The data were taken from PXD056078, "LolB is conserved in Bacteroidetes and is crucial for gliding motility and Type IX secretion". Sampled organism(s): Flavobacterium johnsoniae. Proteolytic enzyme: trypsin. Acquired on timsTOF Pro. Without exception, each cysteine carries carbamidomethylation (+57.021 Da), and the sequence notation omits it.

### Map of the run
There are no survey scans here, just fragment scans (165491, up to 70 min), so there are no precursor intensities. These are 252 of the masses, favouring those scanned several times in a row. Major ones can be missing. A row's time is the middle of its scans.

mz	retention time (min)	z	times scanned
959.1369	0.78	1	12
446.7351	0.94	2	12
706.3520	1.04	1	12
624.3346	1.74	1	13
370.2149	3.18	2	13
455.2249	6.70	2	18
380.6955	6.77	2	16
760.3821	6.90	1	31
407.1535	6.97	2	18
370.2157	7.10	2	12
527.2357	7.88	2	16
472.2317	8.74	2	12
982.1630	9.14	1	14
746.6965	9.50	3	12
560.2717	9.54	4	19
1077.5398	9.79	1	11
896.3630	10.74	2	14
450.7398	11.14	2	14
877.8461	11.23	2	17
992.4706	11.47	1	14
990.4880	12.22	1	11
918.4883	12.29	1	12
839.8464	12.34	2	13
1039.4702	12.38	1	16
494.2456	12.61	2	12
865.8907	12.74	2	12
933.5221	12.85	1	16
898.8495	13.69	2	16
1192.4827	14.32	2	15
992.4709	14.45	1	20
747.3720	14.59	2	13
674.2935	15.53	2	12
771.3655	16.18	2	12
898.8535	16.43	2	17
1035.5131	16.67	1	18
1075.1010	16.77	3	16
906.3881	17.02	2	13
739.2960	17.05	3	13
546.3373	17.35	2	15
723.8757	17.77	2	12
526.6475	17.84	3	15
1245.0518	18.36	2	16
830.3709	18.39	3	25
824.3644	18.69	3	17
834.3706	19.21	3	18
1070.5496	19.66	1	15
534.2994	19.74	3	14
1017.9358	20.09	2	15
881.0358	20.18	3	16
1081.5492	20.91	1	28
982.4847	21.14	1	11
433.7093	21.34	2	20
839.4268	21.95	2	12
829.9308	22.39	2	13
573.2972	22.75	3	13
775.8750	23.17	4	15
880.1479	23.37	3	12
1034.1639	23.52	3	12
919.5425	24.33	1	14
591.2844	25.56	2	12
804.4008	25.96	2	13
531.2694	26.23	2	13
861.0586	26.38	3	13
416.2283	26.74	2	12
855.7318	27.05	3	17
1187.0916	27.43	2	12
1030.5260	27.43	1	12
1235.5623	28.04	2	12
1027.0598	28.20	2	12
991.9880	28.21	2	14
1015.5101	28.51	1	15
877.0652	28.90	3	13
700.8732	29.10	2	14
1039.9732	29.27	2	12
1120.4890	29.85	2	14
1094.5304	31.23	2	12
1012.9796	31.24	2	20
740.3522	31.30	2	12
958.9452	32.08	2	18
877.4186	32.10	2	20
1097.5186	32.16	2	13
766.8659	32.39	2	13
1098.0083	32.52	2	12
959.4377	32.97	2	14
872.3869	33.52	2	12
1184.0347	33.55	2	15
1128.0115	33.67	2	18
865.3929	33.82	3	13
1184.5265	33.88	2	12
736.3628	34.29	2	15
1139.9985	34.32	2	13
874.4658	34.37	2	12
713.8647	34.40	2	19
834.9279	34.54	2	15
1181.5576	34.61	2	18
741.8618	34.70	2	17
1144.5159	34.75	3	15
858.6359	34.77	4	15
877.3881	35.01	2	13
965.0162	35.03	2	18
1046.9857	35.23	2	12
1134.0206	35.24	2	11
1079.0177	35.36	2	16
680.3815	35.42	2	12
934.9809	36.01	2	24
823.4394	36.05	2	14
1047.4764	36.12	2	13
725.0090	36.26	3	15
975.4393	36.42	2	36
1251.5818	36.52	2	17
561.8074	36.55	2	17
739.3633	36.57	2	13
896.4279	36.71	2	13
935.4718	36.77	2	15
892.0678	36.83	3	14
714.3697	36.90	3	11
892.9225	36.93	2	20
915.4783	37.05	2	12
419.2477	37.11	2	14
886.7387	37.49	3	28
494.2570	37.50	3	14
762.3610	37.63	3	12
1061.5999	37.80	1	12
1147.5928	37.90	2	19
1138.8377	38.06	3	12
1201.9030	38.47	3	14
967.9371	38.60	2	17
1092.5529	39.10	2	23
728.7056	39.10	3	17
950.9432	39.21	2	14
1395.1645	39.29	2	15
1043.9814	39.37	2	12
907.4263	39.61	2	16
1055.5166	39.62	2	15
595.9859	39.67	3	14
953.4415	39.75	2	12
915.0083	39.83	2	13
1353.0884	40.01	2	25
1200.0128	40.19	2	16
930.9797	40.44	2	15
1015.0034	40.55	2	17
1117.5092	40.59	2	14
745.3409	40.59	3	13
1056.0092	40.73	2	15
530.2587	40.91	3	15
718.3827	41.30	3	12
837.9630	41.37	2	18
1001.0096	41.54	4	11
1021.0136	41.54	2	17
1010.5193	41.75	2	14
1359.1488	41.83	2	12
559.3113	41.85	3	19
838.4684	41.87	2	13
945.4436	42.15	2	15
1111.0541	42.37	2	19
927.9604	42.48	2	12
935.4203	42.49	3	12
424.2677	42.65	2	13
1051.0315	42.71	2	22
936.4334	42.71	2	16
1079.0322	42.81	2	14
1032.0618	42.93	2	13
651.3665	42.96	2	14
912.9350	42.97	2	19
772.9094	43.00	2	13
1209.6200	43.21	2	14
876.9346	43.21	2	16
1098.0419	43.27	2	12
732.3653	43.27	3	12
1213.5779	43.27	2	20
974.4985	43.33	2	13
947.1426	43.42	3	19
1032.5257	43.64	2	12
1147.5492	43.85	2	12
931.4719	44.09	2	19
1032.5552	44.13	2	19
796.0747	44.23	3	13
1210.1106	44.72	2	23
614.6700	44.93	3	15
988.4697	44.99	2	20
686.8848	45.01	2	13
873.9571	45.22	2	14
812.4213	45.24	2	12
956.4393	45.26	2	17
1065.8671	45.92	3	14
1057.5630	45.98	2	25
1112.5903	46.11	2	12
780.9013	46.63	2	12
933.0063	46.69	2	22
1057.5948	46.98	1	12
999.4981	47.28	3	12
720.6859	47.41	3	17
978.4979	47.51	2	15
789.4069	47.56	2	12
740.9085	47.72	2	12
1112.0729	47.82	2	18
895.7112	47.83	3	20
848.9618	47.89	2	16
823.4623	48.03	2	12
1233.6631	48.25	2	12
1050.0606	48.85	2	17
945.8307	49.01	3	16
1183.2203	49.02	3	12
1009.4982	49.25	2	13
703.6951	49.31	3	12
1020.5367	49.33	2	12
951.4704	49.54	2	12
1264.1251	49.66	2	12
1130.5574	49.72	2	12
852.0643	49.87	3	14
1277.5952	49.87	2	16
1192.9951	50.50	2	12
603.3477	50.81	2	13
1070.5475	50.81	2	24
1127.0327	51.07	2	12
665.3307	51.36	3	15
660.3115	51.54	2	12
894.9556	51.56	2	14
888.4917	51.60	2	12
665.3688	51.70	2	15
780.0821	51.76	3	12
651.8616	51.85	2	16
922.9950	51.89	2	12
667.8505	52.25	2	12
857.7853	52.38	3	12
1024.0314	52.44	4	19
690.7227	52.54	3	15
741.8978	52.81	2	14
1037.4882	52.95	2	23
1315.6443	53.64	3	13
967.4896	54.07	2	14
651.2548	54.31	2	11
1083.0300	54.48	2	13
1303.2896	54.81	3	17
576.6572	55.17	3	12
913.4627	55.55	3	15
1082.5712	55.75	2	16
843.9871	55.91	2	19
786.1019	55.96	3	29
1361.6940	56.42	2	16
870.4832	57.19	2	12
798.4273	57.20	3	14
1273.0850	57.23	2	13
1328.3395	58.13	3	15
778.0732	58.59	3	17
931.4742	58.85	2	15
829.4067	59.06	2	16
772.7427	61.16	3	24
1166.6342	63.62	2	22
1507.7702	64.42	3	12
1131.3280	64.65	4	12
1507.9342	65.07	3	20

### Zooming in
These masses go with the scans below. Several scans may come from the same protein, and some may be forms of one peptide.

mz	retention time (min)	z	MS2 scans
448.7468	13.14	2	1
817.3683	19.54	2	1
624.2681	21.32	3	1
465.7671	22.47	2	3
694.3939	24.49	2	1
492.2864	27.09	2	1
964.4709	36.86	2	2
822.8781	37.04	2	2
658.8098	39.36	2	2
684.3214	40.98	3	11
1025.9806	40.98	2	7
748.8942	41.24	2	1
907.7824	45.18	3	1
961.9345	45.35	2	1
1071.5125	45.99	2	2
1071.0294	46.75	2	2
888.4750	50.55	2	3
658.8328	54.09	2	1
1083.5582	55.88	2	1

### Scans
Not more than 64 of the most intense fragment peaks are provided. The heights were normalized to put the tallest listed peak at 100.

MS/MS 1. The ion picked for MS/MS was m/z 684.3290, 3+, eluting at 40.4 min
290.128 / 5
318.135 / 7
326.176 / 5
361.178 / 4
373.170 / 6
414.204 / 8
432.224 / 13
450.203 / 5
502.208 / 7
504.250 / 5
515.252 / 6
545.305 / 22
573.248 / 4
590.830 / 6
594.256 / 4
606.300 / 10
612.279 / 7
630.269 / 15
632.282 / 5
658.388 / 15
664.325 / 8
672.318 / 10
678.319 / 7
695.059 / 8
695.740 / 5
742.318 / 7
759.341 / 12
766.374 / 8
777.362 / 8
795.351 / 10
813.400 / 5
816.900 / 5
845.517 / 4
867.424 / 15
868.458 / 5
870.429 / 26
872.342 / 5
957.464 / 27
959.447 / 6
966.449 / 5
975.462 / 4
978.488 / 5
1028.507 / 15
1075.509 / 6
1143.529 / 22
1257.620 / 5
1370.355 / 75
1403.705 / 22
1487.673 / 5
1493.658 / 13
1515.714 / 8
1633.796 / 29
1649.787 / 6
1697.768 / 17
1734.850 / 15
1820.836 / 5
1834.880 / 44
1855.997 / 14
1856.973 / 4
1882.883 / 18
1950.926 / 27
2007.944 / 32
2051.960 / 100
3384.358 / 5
Suggested sequence: TDTTTQFIDASGEDFFKK
Assignment confidence: secure, 99%
From: site-specific DNA-methyltransferase (adenine-specific) (Fjoh_4393, A5FBM8)
Assigned peaks: y6 at 813.400 | y7 at 870.429 | y8 at 957.464 | y9 at 1028.507 | y10 at 1143.529 | y12 at 1403.705 | y13 2+ at 766.374 | y14 2+ at 816.900 | y15 2+ at 867.424 | y16 at 1834.880 | y17 2+ at 975.462 | b3 at 318.135 | b7 at 795.351 | y17-H2O 2+ at 966.449 | b5-H2O at 502.208 | b6-H2O at 630.269 | precursor-H2O 3+ at 678.319

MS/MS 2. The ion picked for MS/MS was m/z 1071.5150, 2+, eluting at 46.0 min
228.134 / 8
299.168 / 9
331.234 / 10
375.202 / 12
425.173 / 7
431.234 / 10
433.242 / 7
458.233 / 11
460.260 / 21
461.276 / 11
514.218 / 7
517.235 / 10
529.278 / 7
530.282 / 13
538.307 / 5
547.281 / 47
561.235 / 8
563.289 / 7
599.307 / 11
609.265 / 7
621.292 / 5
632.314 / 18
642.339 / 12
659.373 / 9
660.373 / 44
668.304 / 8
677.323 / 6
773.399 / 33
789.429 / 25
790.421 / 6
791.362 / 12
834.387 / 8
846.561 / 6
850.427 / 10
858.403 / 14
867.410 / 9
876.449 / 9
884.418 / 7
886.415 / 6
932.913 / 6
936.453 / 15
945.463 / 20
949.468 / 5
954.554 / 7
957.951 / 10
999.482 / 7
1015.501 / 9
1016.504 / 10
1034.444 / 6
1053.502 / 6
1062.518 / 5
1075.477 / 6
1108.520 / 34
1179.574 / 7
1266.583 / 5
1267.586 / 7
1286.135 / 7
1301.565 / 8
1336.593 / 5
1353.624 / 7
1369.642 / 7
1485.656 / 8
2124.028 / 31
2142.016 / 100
Suggested sequence: NIFTAIESSAN(deam)GYPSEEAIK
Assignment confidence: probable, 95%
From: site-specific DNA-methyltransferase (adenine-specific) (Fjoh_4393, A5FBM8)
Assigned peaks: y3 at 331.234 | y7 at 773.399 | y8 at 936.453 | y10 at 1108.520 | y11 at 1179.574 | y12 at 1266.583 | y13 at 1353.624 | y13 2+ at 677.323 | y17 2+ at 884.418 | y18 2+ at 957.951 | b2 at 228.134 | b3 at 375.202 | b5 at 547.281 | b6 at 660.373 | b7 at 789.429 | b8 at 876.449 | b13 at 1369.642 | y13-NH3 at 1336.593 | y13-H2O 2+ at 668.304 | b4-H2O at 458.233 | b5-H2O at 529.278 | b9-H2O at 945.463 | b10-H2O at 1016.504 | precursor-H2O 2+ at 1062.518 | precursor at 2142.016 | int IFTA at 433.242 | int PSEEA at 514.218 | y12 M+1 at 1267.586

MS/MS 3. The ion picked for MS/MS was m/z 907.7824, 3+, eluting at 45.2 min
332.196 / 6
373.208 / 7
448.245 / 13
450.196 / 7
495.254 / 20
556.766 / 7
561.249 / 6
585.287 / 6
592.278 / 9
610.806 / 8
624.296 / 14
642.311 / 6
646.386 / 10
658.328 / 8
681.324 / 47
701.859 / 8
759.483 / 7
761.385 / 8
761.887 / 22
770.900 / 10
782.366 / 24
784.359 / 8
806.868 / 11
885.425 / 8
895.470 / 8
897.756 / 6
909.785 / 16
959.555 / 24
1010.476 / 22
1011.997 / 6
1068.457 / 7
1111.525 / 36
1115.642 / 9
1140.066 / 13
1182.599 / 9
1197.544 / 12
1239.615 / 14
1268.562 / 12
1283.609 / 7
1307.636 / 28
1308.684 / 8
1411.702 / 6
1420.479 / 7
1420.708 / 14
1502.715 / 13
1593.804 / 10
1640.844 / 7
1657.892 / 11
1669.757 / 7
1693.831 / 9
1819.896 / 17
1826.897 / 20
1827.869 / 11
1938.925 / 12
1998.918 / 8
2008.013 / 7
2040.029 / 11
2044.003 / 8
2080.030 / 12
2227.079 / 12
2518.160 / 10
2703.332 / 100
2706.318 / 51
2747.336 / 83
Suggested sequence: KLTGGSFTVDMTSLTATDLTGEYQGK
Assignment confidence: probable, 90%
From: Polyisoprenoid-binding protein YceI (SAMN05444388_102461, A0A1M5JBP9)
Assigned peaks: y3 at 332.196 | y4 at 495.254 | y5 at 624.296 | y6 at 681.324 | y7 at 782.366 | y9 at 1010.476 | y10 at 1111.525 | y12 at 1283.609 | y12 2+ at 642.311 | b18 at 1826.897 | b22 at 2227.079 | b24 at 2518.160 | b12-H2O 2+ at 610.806 | b13-H2O at 1307.636 | b14-H2O at 1420.708 | b15-H2O 2+ at 761.385 | b15-NH3 2+ at 761.887 | b16-NH3 at 1593.804 | b17-H2O at 1693.831 | b20-H2O 2+ at 1011.997 | b21-H2O at 2080.030 | int SLTA at 373.208

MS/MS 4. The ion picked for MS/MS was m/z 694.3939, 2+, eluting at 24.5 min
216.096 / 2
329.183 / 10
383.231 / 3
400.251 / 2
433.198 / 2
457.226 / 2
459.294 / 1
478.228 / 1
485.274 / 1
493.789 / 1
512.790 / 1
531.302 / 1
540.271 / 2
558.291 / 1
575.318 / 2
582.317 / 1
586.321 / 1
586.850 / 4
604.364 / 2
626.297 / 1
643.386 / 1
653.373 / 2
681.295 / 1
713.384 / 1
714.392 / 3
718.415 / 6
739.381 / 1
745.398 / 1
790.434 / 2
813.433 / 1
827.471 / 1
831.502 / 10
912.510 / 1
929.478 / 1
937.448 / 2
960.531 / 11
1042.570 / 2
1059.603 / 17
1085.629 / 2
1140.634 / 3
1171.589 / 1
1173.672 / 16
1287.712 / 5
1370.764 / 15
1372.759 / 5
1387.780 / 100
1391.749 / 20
Suggested sequence: TNIVELNKEVTK
Assignment confidence: secure, 99%
From: site-specific DNA-methyltransferase (adenine-specific) (Fjoh_4393, A5FBM8)
Assigned peaks: y5 at 604.364 | y6 at 718.415 | y7 at 831.502 | y8 at 960.531 | y9 at 1059.603 | y10 2+ at 586.850 | b2 at 216.096 | b3 at 329.183 | b8 at 912.510 | b10 at 1140.634 | y9-NH3 at 1042.570 | b5-NH3 at 540.271 | precursor at 1387.780 | int ELNK at 485.274

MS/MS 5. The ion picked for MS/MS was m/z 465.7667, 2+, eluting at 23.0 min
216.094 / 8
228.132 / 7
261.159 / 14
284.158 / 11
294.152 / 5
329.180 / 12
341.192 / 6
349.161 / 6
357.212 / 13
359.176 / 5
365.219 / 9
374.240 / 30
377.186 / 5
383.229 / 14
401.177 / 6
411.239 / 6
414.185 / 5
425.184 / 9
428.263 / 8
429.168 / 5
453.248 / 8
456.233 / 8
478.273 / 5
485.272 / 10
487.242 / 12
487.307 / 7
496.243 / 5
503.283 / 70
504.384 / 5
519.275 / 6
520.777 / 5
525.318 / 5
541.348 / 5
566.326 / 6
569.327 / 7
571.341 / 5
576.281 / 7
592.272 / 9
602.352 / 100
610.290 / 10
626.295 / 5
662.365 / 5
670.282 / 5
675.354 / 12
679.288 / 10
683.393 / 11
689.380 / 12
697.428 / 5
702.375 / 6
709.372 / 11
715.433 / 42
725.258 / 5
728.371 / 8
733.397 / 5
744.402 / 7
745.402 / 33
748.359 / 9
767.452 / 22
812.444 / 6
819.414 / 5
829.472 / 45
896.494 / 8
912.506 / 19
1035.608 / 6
Against scan 4, the neutral mass is about 457.25 Da lighter. Shared peaks include scan 4's b2 and b3. Shifted by that mass: that scan's y6 to 261.159 (y2 here), y7 to 374.240 (y3 here), y8 to 503.283 (y4 here), y9 to 602.352 (y5 here).
Suggested sequence: TNIVELNK
Assignment confidence: secure, 99%
From: site-specific DNA-methyltransferase (adenine-specific) (Fjoh_4393, A5FBM8)
Assigned peaks: y2 at 261.159 | y3 at 374.240 | y4 at 503.283 | y5 at 602.352 | y6 at 715.433 | y7 at 829.472 | b2 at 216.094 | b3 at 329.180 | y3-NH3 at 357.212 | y4-H2O at 485.272 | y6-H2O at 697.428 | y7-NH3 at 812.444 | int NI at 228.132

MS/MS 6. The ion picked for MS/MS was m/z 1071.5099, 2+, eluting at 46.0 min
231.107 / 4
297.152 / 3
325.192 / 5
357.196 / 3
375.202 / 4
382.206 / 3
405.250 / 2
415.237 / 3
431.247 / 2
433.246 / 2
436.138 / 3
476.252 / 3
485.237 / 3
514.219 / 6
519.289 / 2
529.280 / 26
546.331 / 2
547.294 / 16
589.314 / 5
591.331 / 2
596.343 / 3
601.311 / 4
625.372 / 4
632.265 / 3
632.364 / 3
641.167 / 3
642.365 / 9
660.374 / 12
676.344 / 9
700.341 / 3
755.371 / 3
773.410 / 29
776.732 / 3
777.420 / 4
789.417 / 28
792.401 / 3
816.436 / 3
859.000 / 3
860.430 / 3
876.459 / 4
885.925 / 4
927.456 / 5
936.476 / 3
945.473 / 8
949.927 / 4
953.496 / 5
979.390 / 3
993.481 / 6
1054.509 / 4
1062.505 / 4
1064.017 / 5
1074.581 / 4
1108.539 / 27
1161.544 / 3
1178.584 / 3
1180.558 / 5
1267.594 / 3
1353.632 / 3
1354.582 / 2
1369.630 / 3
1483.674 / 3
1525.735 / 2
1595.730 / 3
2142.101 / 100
Same precursor as scan 2 and at about the same time. The peaks in common include scan 2's b3, b5, b6, b7, b8, b13, y7 and y13.
Suggested sequence: NIFTAIESSAN(deam)GYPSEEAIK
Assignment confidence: probable, 90%
From: site-specific DNA-methyltransferase (adenine-specific) (Fjoh_4393, A5FBM8)
Assigned peaks: y5 at 589.314 | y6 at 676.344 | y7 at 773.410 | y8 at 936.476 | y9 at 993.481 | y13 at 1353.632 | y15 at 1595.730 | b3 at 375.202 | b4 at 476.252 | b5 at 547.294 | b6 at 660.374 | b7 at 789.417 | b8 at 876.459 | b13 at 1369.630 | y11-H2O at 1161.544 | b3-H2O at 357.196 | b5-H2O at 529.280 | b6-H2O at 642.365 | b9-H2O at 945.473 | precursor-H2O 2+ at 1062.505 | int IFTA at 433.246 | int PSEEA at 514.219

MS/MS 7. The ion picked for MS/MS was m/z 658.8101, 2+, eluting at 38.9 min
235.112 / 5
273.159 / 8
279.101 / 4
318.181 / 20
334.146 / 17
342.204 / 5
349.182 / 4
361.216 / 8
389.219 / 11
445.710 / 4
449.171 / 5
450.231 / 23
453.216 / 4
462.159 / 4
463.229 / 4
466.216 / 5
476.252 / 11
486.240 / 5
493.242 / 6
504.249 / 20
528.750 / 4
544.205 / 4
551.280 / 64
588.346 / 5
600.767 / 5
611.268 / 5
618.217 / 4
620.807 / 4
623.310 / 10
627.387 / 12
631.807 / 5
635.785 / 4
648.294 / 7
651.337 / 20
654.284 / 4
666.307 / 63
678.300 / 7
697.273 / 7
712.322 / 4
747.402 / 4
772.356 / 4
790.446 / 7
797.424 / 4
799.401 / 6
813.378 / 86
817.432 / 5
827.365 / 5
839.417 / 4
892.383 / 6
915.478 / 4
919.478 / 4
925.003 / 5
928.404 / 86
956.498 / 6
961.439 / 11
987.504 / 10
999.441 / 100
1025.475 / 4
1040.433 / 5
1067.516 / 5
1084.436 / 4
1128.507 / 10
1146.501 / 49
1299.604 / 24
Suggested sequence: GLFADFDTTSSR
Assignment confidence: secure, 99%
From: site-specific DNA-methyltransferase (adenine-specific) (Fjoh_4393, A5FBM8)
Assigned peaks: y3 at 349.182 | y4 at 450.231 | y5 at 551.280 | y6 at 666.307 | y7 at 813.378 | y8 at 928.404 | y9 at 999.441 | y10 at 1146.501 | b3 at 318.181 | b4 at 389.219 | b5 at 504.249 | y6-H2O at 648.294 | y10-H2O at 1128.507 | b5-H2O at 486.240 | a5 at 476.252 | int ADFD at 449.171

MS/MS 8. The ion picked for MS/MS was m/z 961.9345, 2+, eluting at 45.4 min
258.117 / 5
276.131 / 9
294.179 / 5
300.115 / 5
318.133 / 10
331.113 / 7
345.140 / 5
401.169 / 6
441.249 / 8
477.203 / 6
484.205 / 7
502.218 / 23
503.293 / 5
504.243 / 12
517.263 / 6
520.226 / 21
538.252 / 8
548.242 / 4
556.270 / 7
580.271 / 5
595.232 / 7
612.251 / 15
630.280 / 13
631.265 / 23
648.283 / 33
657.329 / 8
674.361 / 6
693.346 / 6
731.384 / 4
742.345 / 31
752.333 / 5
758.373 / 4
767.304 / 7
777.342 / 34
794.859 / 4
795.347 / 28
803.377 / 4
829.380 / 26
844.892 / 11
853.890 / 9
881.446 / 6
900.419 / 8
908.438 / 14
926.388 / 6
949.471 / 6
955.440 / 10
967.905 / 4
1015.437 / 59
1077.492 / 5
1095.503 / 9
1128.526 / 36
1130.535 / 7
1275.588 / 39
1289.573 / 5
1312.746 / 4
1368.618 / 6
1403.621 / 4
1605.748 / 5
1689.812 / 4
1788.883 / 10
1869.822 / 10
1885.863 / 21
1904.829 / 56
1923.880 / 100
Relative to scan 1, this peptide measures about 128.11 Da lighter. The peaks in common include scan 1's b3 and b7. Shifted by that mass, divided by the ion's charge: scan 1's y10 to 1015.437 (y9 here), y12 to 1275.588 (y11 here), y15 2+ to 803.377 (y14 2+ here).
Suggested sequence: TDTTTQFIDASGEDFFK
Assignment confidence: secure, 99%
From: site-specific DNA-methyltransferase (adenine-specific) (Fjoh_4393, A5FBM8)
Assigned peaks: y2 at 294.179 | y3 at 441.249 | y4 at 556.270 | y6 at 742.345 | y7 at 829.380 | y8 at 900.419 | y9 at 1015.437 | y10 at 1128.526 | y11 at 1275.588 | y12 at 1403.621 | y14 at 1605.748 | y14 2+ at 803.377 | y15 2+ at 853.890 | b3 at 318.133 | b5 at 520.226 | b6 at 648.283 | b7 at 795.347 | b8 at 908.438 | y14-NH3 2+ at 794.859 | y15-H2O 2+ at 844.892 | b3-H2O at 300.115 | b4-H2O at 401.169 | b5-H2O at 502.218 | b6-H2O at 630.280 | b6-NH3 at 631.265 | b7-H2O at 777.342 | b10-NH3 at 1077.492 | int ASGE at 345.140 | int QFID at 504.243

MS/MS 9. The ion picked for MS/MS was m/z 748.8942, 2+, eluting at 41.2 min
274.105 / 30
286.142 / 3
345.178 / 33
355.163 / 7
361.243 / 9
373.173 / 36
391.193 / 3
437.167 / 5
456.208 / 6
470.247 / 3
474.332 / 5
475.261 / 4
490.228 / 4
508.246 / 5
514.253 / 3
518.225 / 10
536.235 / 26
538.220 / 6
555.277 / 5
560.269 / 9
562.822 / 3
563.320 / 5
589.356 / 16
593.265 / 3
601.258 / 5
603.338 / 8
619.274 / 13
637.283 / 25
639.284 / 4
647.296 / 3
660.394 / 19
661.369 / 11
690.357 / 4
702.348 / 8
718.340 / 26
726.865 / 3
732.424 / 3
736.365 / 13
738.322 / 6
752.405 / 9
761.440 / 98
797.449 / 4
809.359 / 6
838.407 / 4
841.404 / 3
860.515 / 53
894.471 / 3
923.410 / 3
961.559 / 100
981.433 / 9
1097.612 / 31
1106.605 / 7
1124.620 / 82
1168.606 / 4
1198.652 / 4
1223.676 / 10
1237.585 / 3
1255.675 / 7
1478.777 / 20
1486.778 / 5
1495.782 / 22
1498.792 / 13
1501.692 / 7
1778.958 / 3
Suggested sequence: SADVYTVTADLTIK
Assignment confidence: secure, 99%
From: Polyisoprenoid-binding protein YceI (SAMN05444388_102461, A0A1M5JBP9)
Assigned peaks: y3 at 361.243 | y4 at 474.332 | y5 at 589.356 | y6 at 660.394 | y7 at 761.440 | y8 at 860.515 | y9 at 961.559 | y10 at 1124.620 | y10 2+ at 562.822 | y11 at 1223.676 | b3 at 274.105 | b4 at 373.173 | b5 at 536.235 | b6 at 637.283 | b7 at 736.365 | b12 at 1237.585 | y10-H2O at 1106.605 | y11-H2O 2+ at 603.338 | b4-H2O at 355.163 | b5-H2O at 518.225 | b6-H2O at 619.274 | b7-H2O at 718.340 | a4 at 345.178 | int ADV at 286.142

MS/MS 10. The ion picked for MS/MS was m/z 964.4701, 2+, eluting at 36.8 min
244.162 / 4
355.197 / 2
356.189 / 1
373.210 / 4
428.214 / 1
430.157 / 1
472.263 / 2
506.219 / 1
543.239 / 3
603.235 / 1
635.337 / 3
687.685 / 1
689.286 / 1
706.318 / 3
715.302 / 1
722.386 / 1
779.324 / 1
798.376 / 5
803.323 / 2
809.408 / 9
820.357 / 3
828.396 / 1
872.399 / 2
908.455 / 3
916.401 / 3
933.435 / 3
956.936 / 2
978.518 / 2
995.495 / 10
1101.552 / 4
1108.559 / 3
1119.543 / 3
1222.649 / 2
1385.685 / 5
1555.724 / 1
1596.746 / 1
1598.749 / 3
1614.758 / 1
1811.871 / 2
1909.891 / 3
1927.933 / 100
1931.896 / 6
Suggested sequence: IAENDYNLSVSSYVEPK
Assignment confidence: secure, 99%
From: site-specific DNA-methyltransferase (adenine-specific) (Fjoh_4393, A5FBM8)
Assigned peaks: y2 at 244.162 | y3 at 373.210 | y5 at 635.337 | y6 at 722.386 | y7 at 809.408 | y8 at 908.455 | y9 at 995.495 | y11 at 1222.649 | y12 at 1385.685 | y14 at 1614.758 | y15 2+ at 872.399 | b4 at 428.214 | b5 at 543.239 | b6 at 706.318 | b7 at 820.357 | b8 at 933.435 | b10 at 1119.543 | b14 at 1555.724 | y3-H2O at 355.197 | y14-H2O at 1596.746 | b6-NH3 at 689.286 | b7-NH3 at 803.323 | b8-NH3 at 916.401 | precursor at 1927.933 | int AEND at 430.157

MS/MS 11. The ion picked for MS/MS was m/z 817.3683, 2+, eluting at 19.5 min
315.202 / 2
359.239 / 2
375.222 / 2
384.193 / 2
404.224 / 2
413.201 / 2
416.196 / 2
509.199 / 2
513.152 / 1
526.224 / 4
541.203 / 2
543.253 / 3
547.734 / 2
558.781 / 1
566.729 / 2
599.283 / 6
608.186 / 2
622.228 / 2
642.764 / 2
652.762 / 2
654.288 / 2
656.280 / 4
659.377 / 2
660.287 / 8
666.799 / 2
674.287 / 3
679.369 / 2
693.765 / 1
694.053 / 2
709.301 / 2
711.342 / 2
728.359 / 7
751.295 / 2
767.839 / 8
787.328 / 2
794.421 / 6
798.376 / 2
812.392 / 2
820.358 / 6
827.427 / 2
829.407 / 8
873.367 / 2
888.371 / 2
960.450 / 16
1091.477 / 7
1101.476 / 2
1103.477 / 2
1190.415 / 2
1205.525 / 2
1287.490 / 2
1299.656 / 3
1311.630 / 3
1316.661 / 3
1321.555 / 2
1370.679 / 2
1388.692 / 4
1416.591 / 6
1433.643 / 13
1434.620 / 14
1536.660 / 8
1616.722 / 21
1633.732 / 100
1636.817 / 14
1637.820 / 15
Suggested sequence: VTNNNMMTDTHIDK
Assignment confidence: secure, 99%
From: site-specific DNA-methyltransferase (adenine-specific) (Fjoh_4393, A5FBM8)
Assigned peaks: y3 at 375.222 | y6 at 728.359 | y7 at 829.407 | y8 at 960.450 | y9 at 1091.477 | y10 at 1205.525 | y11 2+ at 660.287 | y12 at 1433.643 | y13 2+ at 767.839 | b5 at 543.253 | b6 at 674.287 | y6-NH3 at 711.342 | y7-NH3 at 812.392 | y12-NH3 at 1416.591 | b5-NH3 at 526.224 | b6-H2O at 656.280 | b7-H2O at 787.328 | b8-H2O at 888.371 | precursor at 1633.732

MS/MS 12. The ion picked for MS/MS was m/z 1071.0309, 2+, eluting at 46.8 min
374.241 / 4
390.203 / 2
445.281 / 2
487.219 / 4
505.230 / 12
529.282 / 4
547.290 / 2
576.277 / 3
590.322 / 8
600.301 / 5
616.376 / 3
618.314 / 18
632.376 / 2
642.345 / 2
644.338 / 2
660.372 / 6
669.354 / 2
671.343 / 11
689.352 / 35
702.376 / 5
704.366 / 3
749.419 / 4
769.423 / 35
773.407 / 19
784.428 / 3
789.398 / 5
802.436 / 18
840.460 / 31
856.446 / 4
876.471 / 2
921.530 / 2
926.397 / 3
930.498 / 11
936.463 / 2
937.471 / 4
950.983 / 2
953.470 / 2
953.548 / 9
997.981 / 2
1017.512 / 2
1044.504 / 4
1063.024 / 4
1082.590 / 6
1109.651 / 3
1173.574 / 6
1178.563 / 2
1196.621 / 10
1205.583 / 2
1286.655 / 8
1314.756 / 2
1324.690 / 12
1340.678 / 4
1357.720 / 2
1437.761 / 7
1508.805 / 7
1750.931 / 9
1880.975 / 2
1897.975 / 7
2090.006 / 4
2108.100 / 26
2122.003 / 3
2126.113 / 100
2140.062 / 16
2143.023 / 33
Compared with scan 6, the neutral mass is about 0.96 Da lighter. Shared peaks include scan 6's b5, b6, y7 and y8.
Suggested sequence: NIFTAIESSANGYPSEEAIK
Assignment confidence: probable, 90%
From: site-specific DNA-methyltransferase (adenine-specific) (Fjoh_4393, A5FBM8)
Assigned peaks: y7 at 773.407 | y8 at 936.463 | y11 at 1178.563 | b5 at 547.290 | b6 at 660.372 | b12 at 1205.583 | b5-H2O at 529.282 | a6 at 632.376

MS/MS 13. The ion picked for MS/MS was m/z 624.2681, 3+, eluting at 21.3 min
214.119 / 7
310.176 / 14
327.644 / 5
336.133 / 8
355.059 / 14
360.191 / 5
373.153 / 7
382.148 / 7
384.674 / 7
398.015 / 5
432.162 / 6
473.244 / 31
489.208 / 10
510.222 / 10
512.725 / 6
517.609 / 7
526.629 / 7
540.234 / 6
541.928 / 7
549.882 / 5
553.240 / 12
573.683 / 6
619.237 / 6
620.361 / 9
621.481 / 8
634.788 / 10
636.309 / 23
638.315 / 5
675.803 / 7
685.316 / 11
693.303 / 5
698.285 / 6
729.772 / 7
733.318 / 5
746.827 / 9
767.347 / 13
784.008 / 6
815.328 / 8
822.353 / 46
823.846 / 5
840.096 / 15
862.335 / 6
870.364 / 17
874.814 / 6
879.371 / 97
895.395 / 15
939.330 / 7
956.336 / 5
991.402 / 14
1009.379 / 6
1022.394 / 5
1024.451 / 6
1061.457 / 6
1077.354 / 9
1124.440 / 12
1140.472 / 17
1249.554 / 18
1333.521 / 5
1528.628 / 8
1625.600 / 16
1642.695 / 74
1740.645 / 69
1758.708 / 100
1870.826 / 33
Suggested sequence: IDNCTKDEQMYYYK
Assignment confidence: secure, 99%
From: Hypothetical lipoprotein (Fjoh_3273, A5FET4)
Assigned peaks: y2 at 310.176 | y3 at 473.244 | y4 at 636.309 | y5 at 767.347 | y6 at 895.395 | y7 at 1024.451 | y7 2+ at 512.725 | y11 at 1528.628 | y11 3+ at 510.222 | y12 at 1642.695 | y13 2+ at 879.371 | y9-H2O at 1249.554 | y10-H2O 2+ at 675.803 | y13-H2O 2+ at 870.364

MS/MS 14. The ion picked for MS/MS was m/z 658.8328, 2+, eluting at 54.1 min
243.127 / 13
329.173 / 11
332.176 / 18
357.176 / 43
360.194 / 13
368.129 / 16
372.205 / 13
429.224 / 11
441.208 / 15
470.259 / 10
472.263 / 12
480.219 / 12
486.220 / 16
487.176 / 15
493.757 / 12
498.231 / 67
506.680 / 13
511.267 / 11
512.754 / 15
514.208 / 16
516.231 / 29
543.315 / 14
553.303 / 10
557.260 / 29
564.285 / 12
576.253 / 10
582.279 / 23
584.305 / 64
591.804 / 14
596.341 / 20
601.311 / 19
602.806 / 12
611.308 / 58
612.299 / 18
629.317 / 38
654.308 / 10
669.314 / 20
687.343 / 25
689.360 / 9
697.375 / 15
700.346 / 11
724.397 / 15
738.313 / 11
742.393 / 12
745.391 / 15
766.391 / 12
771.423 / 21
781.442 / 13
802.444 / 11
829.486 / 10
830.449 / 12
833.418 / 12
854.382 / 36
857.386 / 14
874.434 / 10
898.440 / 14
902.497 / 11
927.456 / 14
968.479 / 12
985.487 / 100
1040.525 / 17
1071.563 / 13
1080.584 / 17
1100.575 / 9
Suggested sequence: ADIDTIINEIEA
Assignment confidence: probable, 90%
From: site-specific DNA-methyltransferase (adenine-specific) (Fjoh_4393, A5FBM8)
Assigned peaks: y3 at 332.176 | y8 at 902.497 | b5 at 516.231 | b6 at 629.317 | b7 at 742.393 | b9 at 985.487 | y5-H2O at 557.260 | b6-H2O at 611.308 | b7-H2O at 724.397 | int INE at 357.176 | int IINE at 470.259 | int NEIE at 486.220

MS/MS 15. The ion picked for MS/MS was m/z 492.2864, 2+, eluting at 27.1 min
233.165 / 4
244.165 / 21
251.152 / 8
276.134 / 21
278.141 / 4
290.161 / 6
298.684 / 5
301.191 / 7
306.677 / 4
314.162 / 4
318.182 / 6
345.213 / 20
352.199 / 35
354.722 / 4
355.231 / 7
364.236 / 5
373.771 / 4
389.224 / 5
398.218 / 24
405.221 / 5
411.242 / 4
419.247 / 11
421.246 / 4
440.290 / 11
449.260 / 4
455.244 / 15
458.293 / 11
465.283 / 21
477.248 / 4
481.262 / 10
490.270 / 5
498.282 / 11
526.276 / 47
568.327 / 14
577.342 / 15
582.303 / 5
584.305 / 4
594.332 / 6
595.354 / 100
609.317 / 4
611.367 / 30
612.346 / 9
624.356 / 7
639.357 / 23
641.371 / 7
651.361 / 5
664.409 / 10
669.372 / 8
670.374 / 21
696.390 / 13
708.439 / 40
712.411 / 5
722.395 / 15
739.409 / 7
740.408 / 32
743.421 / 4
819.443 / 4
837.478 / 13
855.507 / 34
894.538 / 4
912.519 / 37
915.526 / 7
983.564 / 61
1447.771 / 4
Suggested sequence: AGFIHLTPK
Assignment confidence: secure, 99%
From: Hypothetical lipoprotein (Fjoh_3273, A5FET4)
Assigned peaks: y2 at 244.165 | y3 at 345.213 | y4 at 458.293 | y5 at 595.354 | y6 at 708.439 | y6 2+ at 354.722 | y7 at 855.507 | y8 at 912.519 | b3 at 276.134 | b5 at 526.276 | b6 at 639.357 | b7 at 740.408 | y4-H2O at 440.290 | y5-H2O at 577.342 | y7-H2O 2+ at 419.247 | b7-H2O at 722.395 | b8-H2O at 819.443 | a5 at 498.282 | a6 at 611.367 | a7 at 712.411 | precursor at 983.564 | int IH at 251.152 | int GFI at 318.182 | int HLT at 352.199 | int IHL at 364.236 | int FIH at 398.218 | int IHLT at 465.283

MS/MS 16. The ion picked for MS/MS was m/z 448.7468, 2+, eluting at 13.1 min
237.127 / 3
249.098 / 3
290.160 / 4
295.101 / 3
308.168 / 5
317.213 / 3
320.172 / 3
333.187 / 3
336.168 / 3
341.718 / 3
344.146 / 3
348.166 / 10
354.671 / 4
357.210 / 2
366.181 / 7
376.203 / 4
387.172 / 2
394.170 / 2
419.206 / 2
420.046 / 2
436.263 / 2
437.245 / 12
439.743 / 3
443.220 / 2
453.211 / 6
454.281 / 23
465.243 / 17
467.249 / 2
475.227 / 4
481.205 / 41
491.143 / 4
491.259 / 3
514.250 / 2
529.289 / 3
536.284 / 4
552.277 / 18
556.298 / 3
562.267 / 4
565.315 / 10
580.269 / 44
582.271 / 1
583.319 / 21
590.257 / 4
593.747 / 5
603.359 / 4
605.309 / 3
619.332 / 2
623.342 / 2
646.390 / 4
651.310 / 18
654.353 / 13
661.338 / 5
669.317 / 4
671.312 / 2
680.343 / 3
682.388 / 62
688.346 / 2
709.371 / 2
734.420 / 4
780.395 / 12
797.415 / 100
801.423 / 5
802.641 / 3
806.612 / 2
Suggested sequence: VDVEHVAK
Assignment confidence: secure, 99%
From: site-specific DNA-methyltransferase (adenine-specific) (Fjoh_4393, A5FBM8)
Assigned peaks: y3 at 317.213 | y4 at 454.281 | y5 at 583.319 | y6 at 682.388 | y7 at 797.415 | b4 at 443.220 | b5 at 580.269 | y4-H2O at 436.263 | y4-NH3 at 437.245 | y5-H2O at 565.315 | y6-NH3 2+ at 333.187 | y7-NH3 at 780.395 | b5-H2O at 562.267 | b6-H2O at 661.338 | a5 at 552.277 | precursor-H2O 2+ at 439.743 | int DVE at 344.146 | int VEHV at 465.243 | int DVEH at 481.205

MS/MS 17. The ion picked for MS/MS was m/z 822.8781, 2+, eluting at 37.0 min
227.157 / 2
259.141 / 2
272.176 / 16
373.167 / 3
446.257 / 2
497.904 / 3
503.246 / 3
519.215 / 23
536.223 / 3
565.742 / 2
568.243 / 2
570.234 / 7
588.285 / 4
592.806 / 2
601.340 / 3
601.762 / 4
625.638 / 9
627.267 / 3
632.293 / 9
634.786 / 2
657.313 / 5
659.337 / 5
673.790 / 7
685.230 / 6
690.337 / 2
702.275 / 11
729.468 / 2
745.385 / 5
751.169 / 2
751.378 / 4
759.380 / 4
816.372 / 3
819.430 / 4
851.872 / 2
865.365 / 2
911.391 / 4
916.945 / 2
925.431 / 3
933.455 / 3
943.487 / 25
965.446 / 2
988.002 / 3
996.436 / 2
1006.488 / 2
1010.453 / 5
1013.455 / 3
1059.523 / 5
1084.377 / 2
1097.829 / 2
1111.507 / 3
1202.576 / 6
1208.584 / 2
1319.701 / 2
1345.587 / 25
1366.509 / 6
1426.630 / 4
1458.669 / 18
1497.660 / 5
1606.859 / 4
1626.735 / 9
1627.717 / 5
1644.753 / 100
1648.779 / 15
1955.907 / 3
Suggested sequence: WIGDDDPTLINDDR
Assignment confidence: probable, 90%
From: site-specific DNA-methyltransferase (adenine-specific) (Fjoh_4393, A5FBM8)
Assigned peaks: y4 at 519.215 | y5 at 632.293 | y6 at 745.385 | y8 at 943.487 | y12 at 1345.587 | y13 at 1458.669 | b6 at 702.275 | b9 at 1013.455 | a2 at 272.176 | precursor at 1644.753

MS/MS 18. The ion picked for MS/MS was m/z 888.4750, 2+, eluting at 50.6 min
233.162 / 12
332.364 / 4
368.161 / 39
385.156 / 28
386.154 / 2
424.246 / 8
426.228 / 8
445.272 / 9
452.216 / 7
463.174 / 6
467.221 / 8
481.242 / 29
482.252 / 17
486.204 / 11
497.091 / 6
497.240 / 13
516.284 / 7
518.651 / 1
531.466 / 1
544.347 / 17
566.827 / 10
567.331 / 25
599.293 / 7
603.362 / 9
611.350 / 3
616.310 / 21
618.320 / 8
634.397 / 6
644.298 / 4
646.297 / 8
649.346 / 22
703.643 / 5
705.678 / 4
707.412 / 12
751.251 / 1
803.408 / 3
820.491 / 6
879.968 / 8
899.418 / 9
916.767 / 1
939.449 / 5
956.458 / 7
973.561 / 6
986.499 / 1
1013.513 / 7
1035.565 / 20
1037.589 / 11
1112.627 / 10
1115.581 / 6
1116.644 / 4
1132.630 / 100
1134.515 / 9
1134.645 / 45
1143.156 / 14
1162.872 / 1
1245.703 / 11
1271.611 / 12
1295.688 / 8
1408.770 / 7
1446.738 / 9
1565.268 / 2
Suggested sequence: GYFIYPSQLYVNIAK
Assignment confidence: secure, 99%
From: site-specific DNA-methyltransferase (adenine-specific) (Fjoh_4393, A5FBM8)
Assigned peaks: y4 at 445.272 | y5 at 544.347 | y6 at 707.412 | y7 at 820.491 | y9 at 1035.565 | y10 at 1132.630 | y10 2+ at 566.827 | y11 at 1295.688 | y12 at 1408.770 | b3 at 368.161 | b4 at 481.242 | b5 at 644.298 | b8 at 956.458 | a5 at 616.310 | precursor-NH3 2+ at 879.968

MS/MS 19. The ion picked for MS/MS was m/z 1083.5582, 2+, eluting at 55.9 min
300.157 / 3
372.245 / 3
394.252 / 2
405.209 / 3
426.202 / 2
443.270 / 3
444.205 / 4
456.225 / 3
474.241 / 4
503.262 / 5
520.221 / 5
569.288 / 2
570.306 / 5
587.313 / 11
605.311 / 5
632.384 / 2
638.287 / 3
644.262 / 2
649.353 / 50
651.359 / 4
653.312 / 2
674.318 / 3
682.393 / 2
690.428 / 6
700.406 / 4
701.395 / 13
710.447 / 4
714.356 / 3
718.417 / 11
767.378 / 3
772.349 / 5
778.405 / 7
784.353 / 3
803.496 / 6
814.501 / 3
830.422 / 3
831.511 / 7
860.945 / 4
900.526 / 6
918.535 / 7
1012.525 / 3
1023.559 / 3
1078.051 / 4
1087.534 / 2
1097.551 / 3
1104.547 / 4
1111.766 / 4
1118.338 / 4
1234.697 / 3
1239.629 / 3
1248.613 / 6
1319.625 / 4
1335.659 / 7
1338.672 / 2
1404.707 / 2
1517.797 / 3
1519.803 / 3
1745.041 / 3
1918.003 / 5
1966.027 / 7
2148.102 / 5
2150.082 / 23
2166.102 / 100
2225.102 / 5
Suggested sequence: SIFGSILLSNNELEPYEIK
Assignment confidence: probable, 90%
From: Hypothetical lipoprotein (Fjoh_3273, A5FET4)
Assigned peaks: y5 at 649.353 | y6 at 778.405 | y10 at 1248.613 | y11 at 1335.659 | y17 at 1966.027 | b4 at 405.209 | b7 at 718.417 | b8 at 831.511 | b9 at 918.535 | b14 at 1517.797 | b5-H2O at 474.241 | b6-H2O at 587.313 | b7-H2O at 700.406 | b9-H2O at 900.526

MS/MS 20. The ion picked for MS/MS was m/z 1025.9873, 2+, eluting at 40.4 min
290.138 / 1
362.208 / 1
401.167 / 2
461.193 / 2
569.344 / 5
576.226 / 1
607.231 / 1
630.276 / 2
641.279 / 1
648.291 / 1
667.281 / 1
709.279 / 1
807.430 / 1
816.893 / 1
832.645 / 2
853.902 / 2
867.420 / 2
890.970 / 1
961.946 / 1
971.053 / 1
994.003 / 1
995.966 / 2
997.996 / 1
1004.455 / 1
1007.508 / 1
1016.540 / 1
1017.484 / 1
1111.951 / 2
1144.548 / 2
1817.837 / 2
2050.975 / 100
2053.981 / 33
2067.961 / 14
Relative to scan 8, this peptide measures about 128.11 Da heavier. The peaks in common include scan 8's b6. Shifted by that mass, divided by the ion's charge: that scan's y3 to 569.344 (y4 here), y14 2+ to 867.420 (y15 2+ here).
Suggested sequence: TDTTTQFIDASGEDFFKK
Assignment confidence: uncertain, 60%
From: site-specific DNA-methyltransferase (adenine-specific) (Fjoh_4393, A5FBM8), if the peptide is right
Assigned peaks: y4 at 569.344 | y14 2+ at 816.893 | y15 2+ at 867.420 | b6 at 648.291 | y16-NH3 at 1817.837 | b4-H2O at 401.167 | b6-H2O at 630.276 | a3 at 290.138 | precursor-NH3 2+ at 1017.484

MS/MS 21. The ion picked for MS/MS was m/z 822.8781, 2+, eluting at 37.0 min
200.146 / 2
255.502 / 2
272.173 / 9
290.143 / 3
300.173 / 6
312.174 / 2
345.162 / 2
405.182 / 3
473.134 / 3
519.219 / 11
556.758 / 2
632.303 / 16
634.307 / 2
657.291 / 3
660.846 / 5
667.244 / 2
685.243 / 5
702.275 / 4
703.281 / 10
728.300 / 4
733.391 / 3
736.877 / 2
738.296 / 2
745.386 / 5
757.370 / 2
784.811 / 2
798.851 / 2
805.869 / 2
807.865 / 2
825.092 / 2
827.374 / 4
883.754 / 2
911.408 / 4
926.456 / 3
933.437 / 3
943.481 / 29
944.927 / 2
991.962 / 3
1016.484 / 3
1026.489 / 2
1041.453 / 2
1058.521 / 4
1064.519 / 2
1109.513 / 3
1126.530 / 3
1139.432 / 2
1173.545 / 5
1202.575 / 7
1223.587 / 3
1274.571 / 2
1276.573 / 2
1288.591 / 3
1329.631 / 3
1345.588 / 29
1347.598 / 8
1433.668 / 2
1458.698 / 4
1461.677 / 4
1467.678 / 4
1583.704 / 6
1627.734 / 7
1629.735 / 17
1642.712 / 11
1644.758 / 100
Same precursor as scan 17 and at about the same time. Shared peaks include scan 17's b6, y4, y5, y6, y8, y12 and y13.
Suggested sequence: WIGDDDPTLINDDR
Assignment confidence: secure, 99%
From: site-specific DNA-methyltransferase (adenine-specific) (Fjoh_4393, A5FBM8)
Assigned peaks: y2 at 290.143 | y4 at 519.219 | y5 at 632.303 | y6 at 745.386 | y8 at 943.481 | y9 at 1058.521 | y10 at 1173.545 | y12 at 1345.588 | y13 at 1458.698 | b2 at 300.173 | b6 at 702.275 | b10 at 1126.530 | y8-NH3 at 926.456 | a2 at 272.173 | precursor at 1644.758

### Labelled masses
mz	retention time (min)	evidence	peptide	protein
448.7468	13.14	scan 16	VDVEHVAK	site-specific DNA-methyltransferase (adenine-specific) (A5FBM8)
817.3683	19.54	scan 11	VTNNNMMTDTHIDK	site-specific DNA-methyltransferase (adenine-specific) (A5FBM8)
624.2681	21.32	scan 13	IDNCTKDEQMYYYK	Hypothetical lipoprotein (A5FET4)
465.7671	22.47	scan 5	TNIVELNK	site-specific DNA-methyltransferase (adenine-specific) (A5FBM8)
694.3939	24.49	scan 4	TNIVELNKEVTK	site-specific DNA-methyltransferase (adenine-specific) (A5FBM8)
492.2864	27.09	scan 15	AGFIHLTPK	Hypothetical lipoprotein (A5FET4)
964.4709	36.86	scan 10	IAENDYNLSVSSYVEPK	site-specific DNA-methyltransferase (adenine-specific) (A5FBM8)
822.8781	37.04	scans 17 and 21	WIGDDDPTLINDDR	site-specific DNA-methyltransferase (adenine-specific) (A5FBM8)
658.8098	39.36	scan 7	GLFADFDTTSSR	site-specific DNA-methyltransferase (adenine-specific) (A5FBM8)
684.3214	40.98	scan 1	TDTTTQFIDASGEDFFKK	site-specific DNA-methyltransferase (adenine-specific) (A5FBM8)
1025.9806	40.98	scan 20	TDTTTQFIDASGEDFFKK (uncertain)	site-specific DNA-methyltransferase (adenine-specific) (A5FBM8), if the peptide is right
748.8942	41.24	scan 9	SADVYTVTADLTIK	Polyisoprenoid-binding protein YceI (A0A1M5JBP9)
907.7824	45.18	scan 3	KLTGGSFTVDMTSLTATDLTGEYQGK	Polyisoprenoid-binding protein YceI (A0A1M5JBP9)
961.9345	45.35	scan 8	TDTTTQFIDASGEDFFK	site-specific DNA-methyltransferase (adenine-specific) (A5FBM8)
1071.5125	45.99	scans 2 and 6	NIFTAIESSAN(deam)GYPSEEAIK	site-specific DNA-methyltransferase (adenine-specific) (A5FBM8)
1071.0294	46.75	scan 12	NIFTAIESSANGYPSEEAIK	site-specific DNA-methyltransferase (adenine-specific) (A5FBM8)
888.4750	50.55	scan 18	GYFIYPSQLYVNIAK	site-specific DNA-methyltransferase (adenine-specific) (A5FBM8)
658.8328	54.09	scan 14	ADIDTIINEIEA	site-specific DNA-methyltransferase (adenine-specific) (A5FBM8)
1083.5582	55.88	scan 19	SIFGSILLSNNELEPYEIK	Hypothetical lipoprotein (A5FET4)

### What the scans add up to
- Scans 1, 2, 4, 5, 6, 7, 8, 10, 11, 12, 14, 16, 17, 18 and 21: 12 peptides of site-specific DNA-methyltransferase (adenine-specific) (Fjoh_4393, A5FBM8). These scans cover residues 81-95, 109-140, 307-320, 407-438, 447-454, 461-477, 483-494 and 504-515 of its 515 residues. Scan 20 may belong here too.
- Scans 3 and 9: 2 peptides of Polyisoprenoid-binding protein YceI (SAMN05444388_102461, A0A1M5JBP9). These scans cover residues 62-87 and 117-130 of its 188 residues.
- Scans 13, 15 and 19: 3 peptides of Hypothetical lipoprotein (Fjoh_3273, A5FET4). These scans cover residues 96-114 and 176-198 of its 246 residues.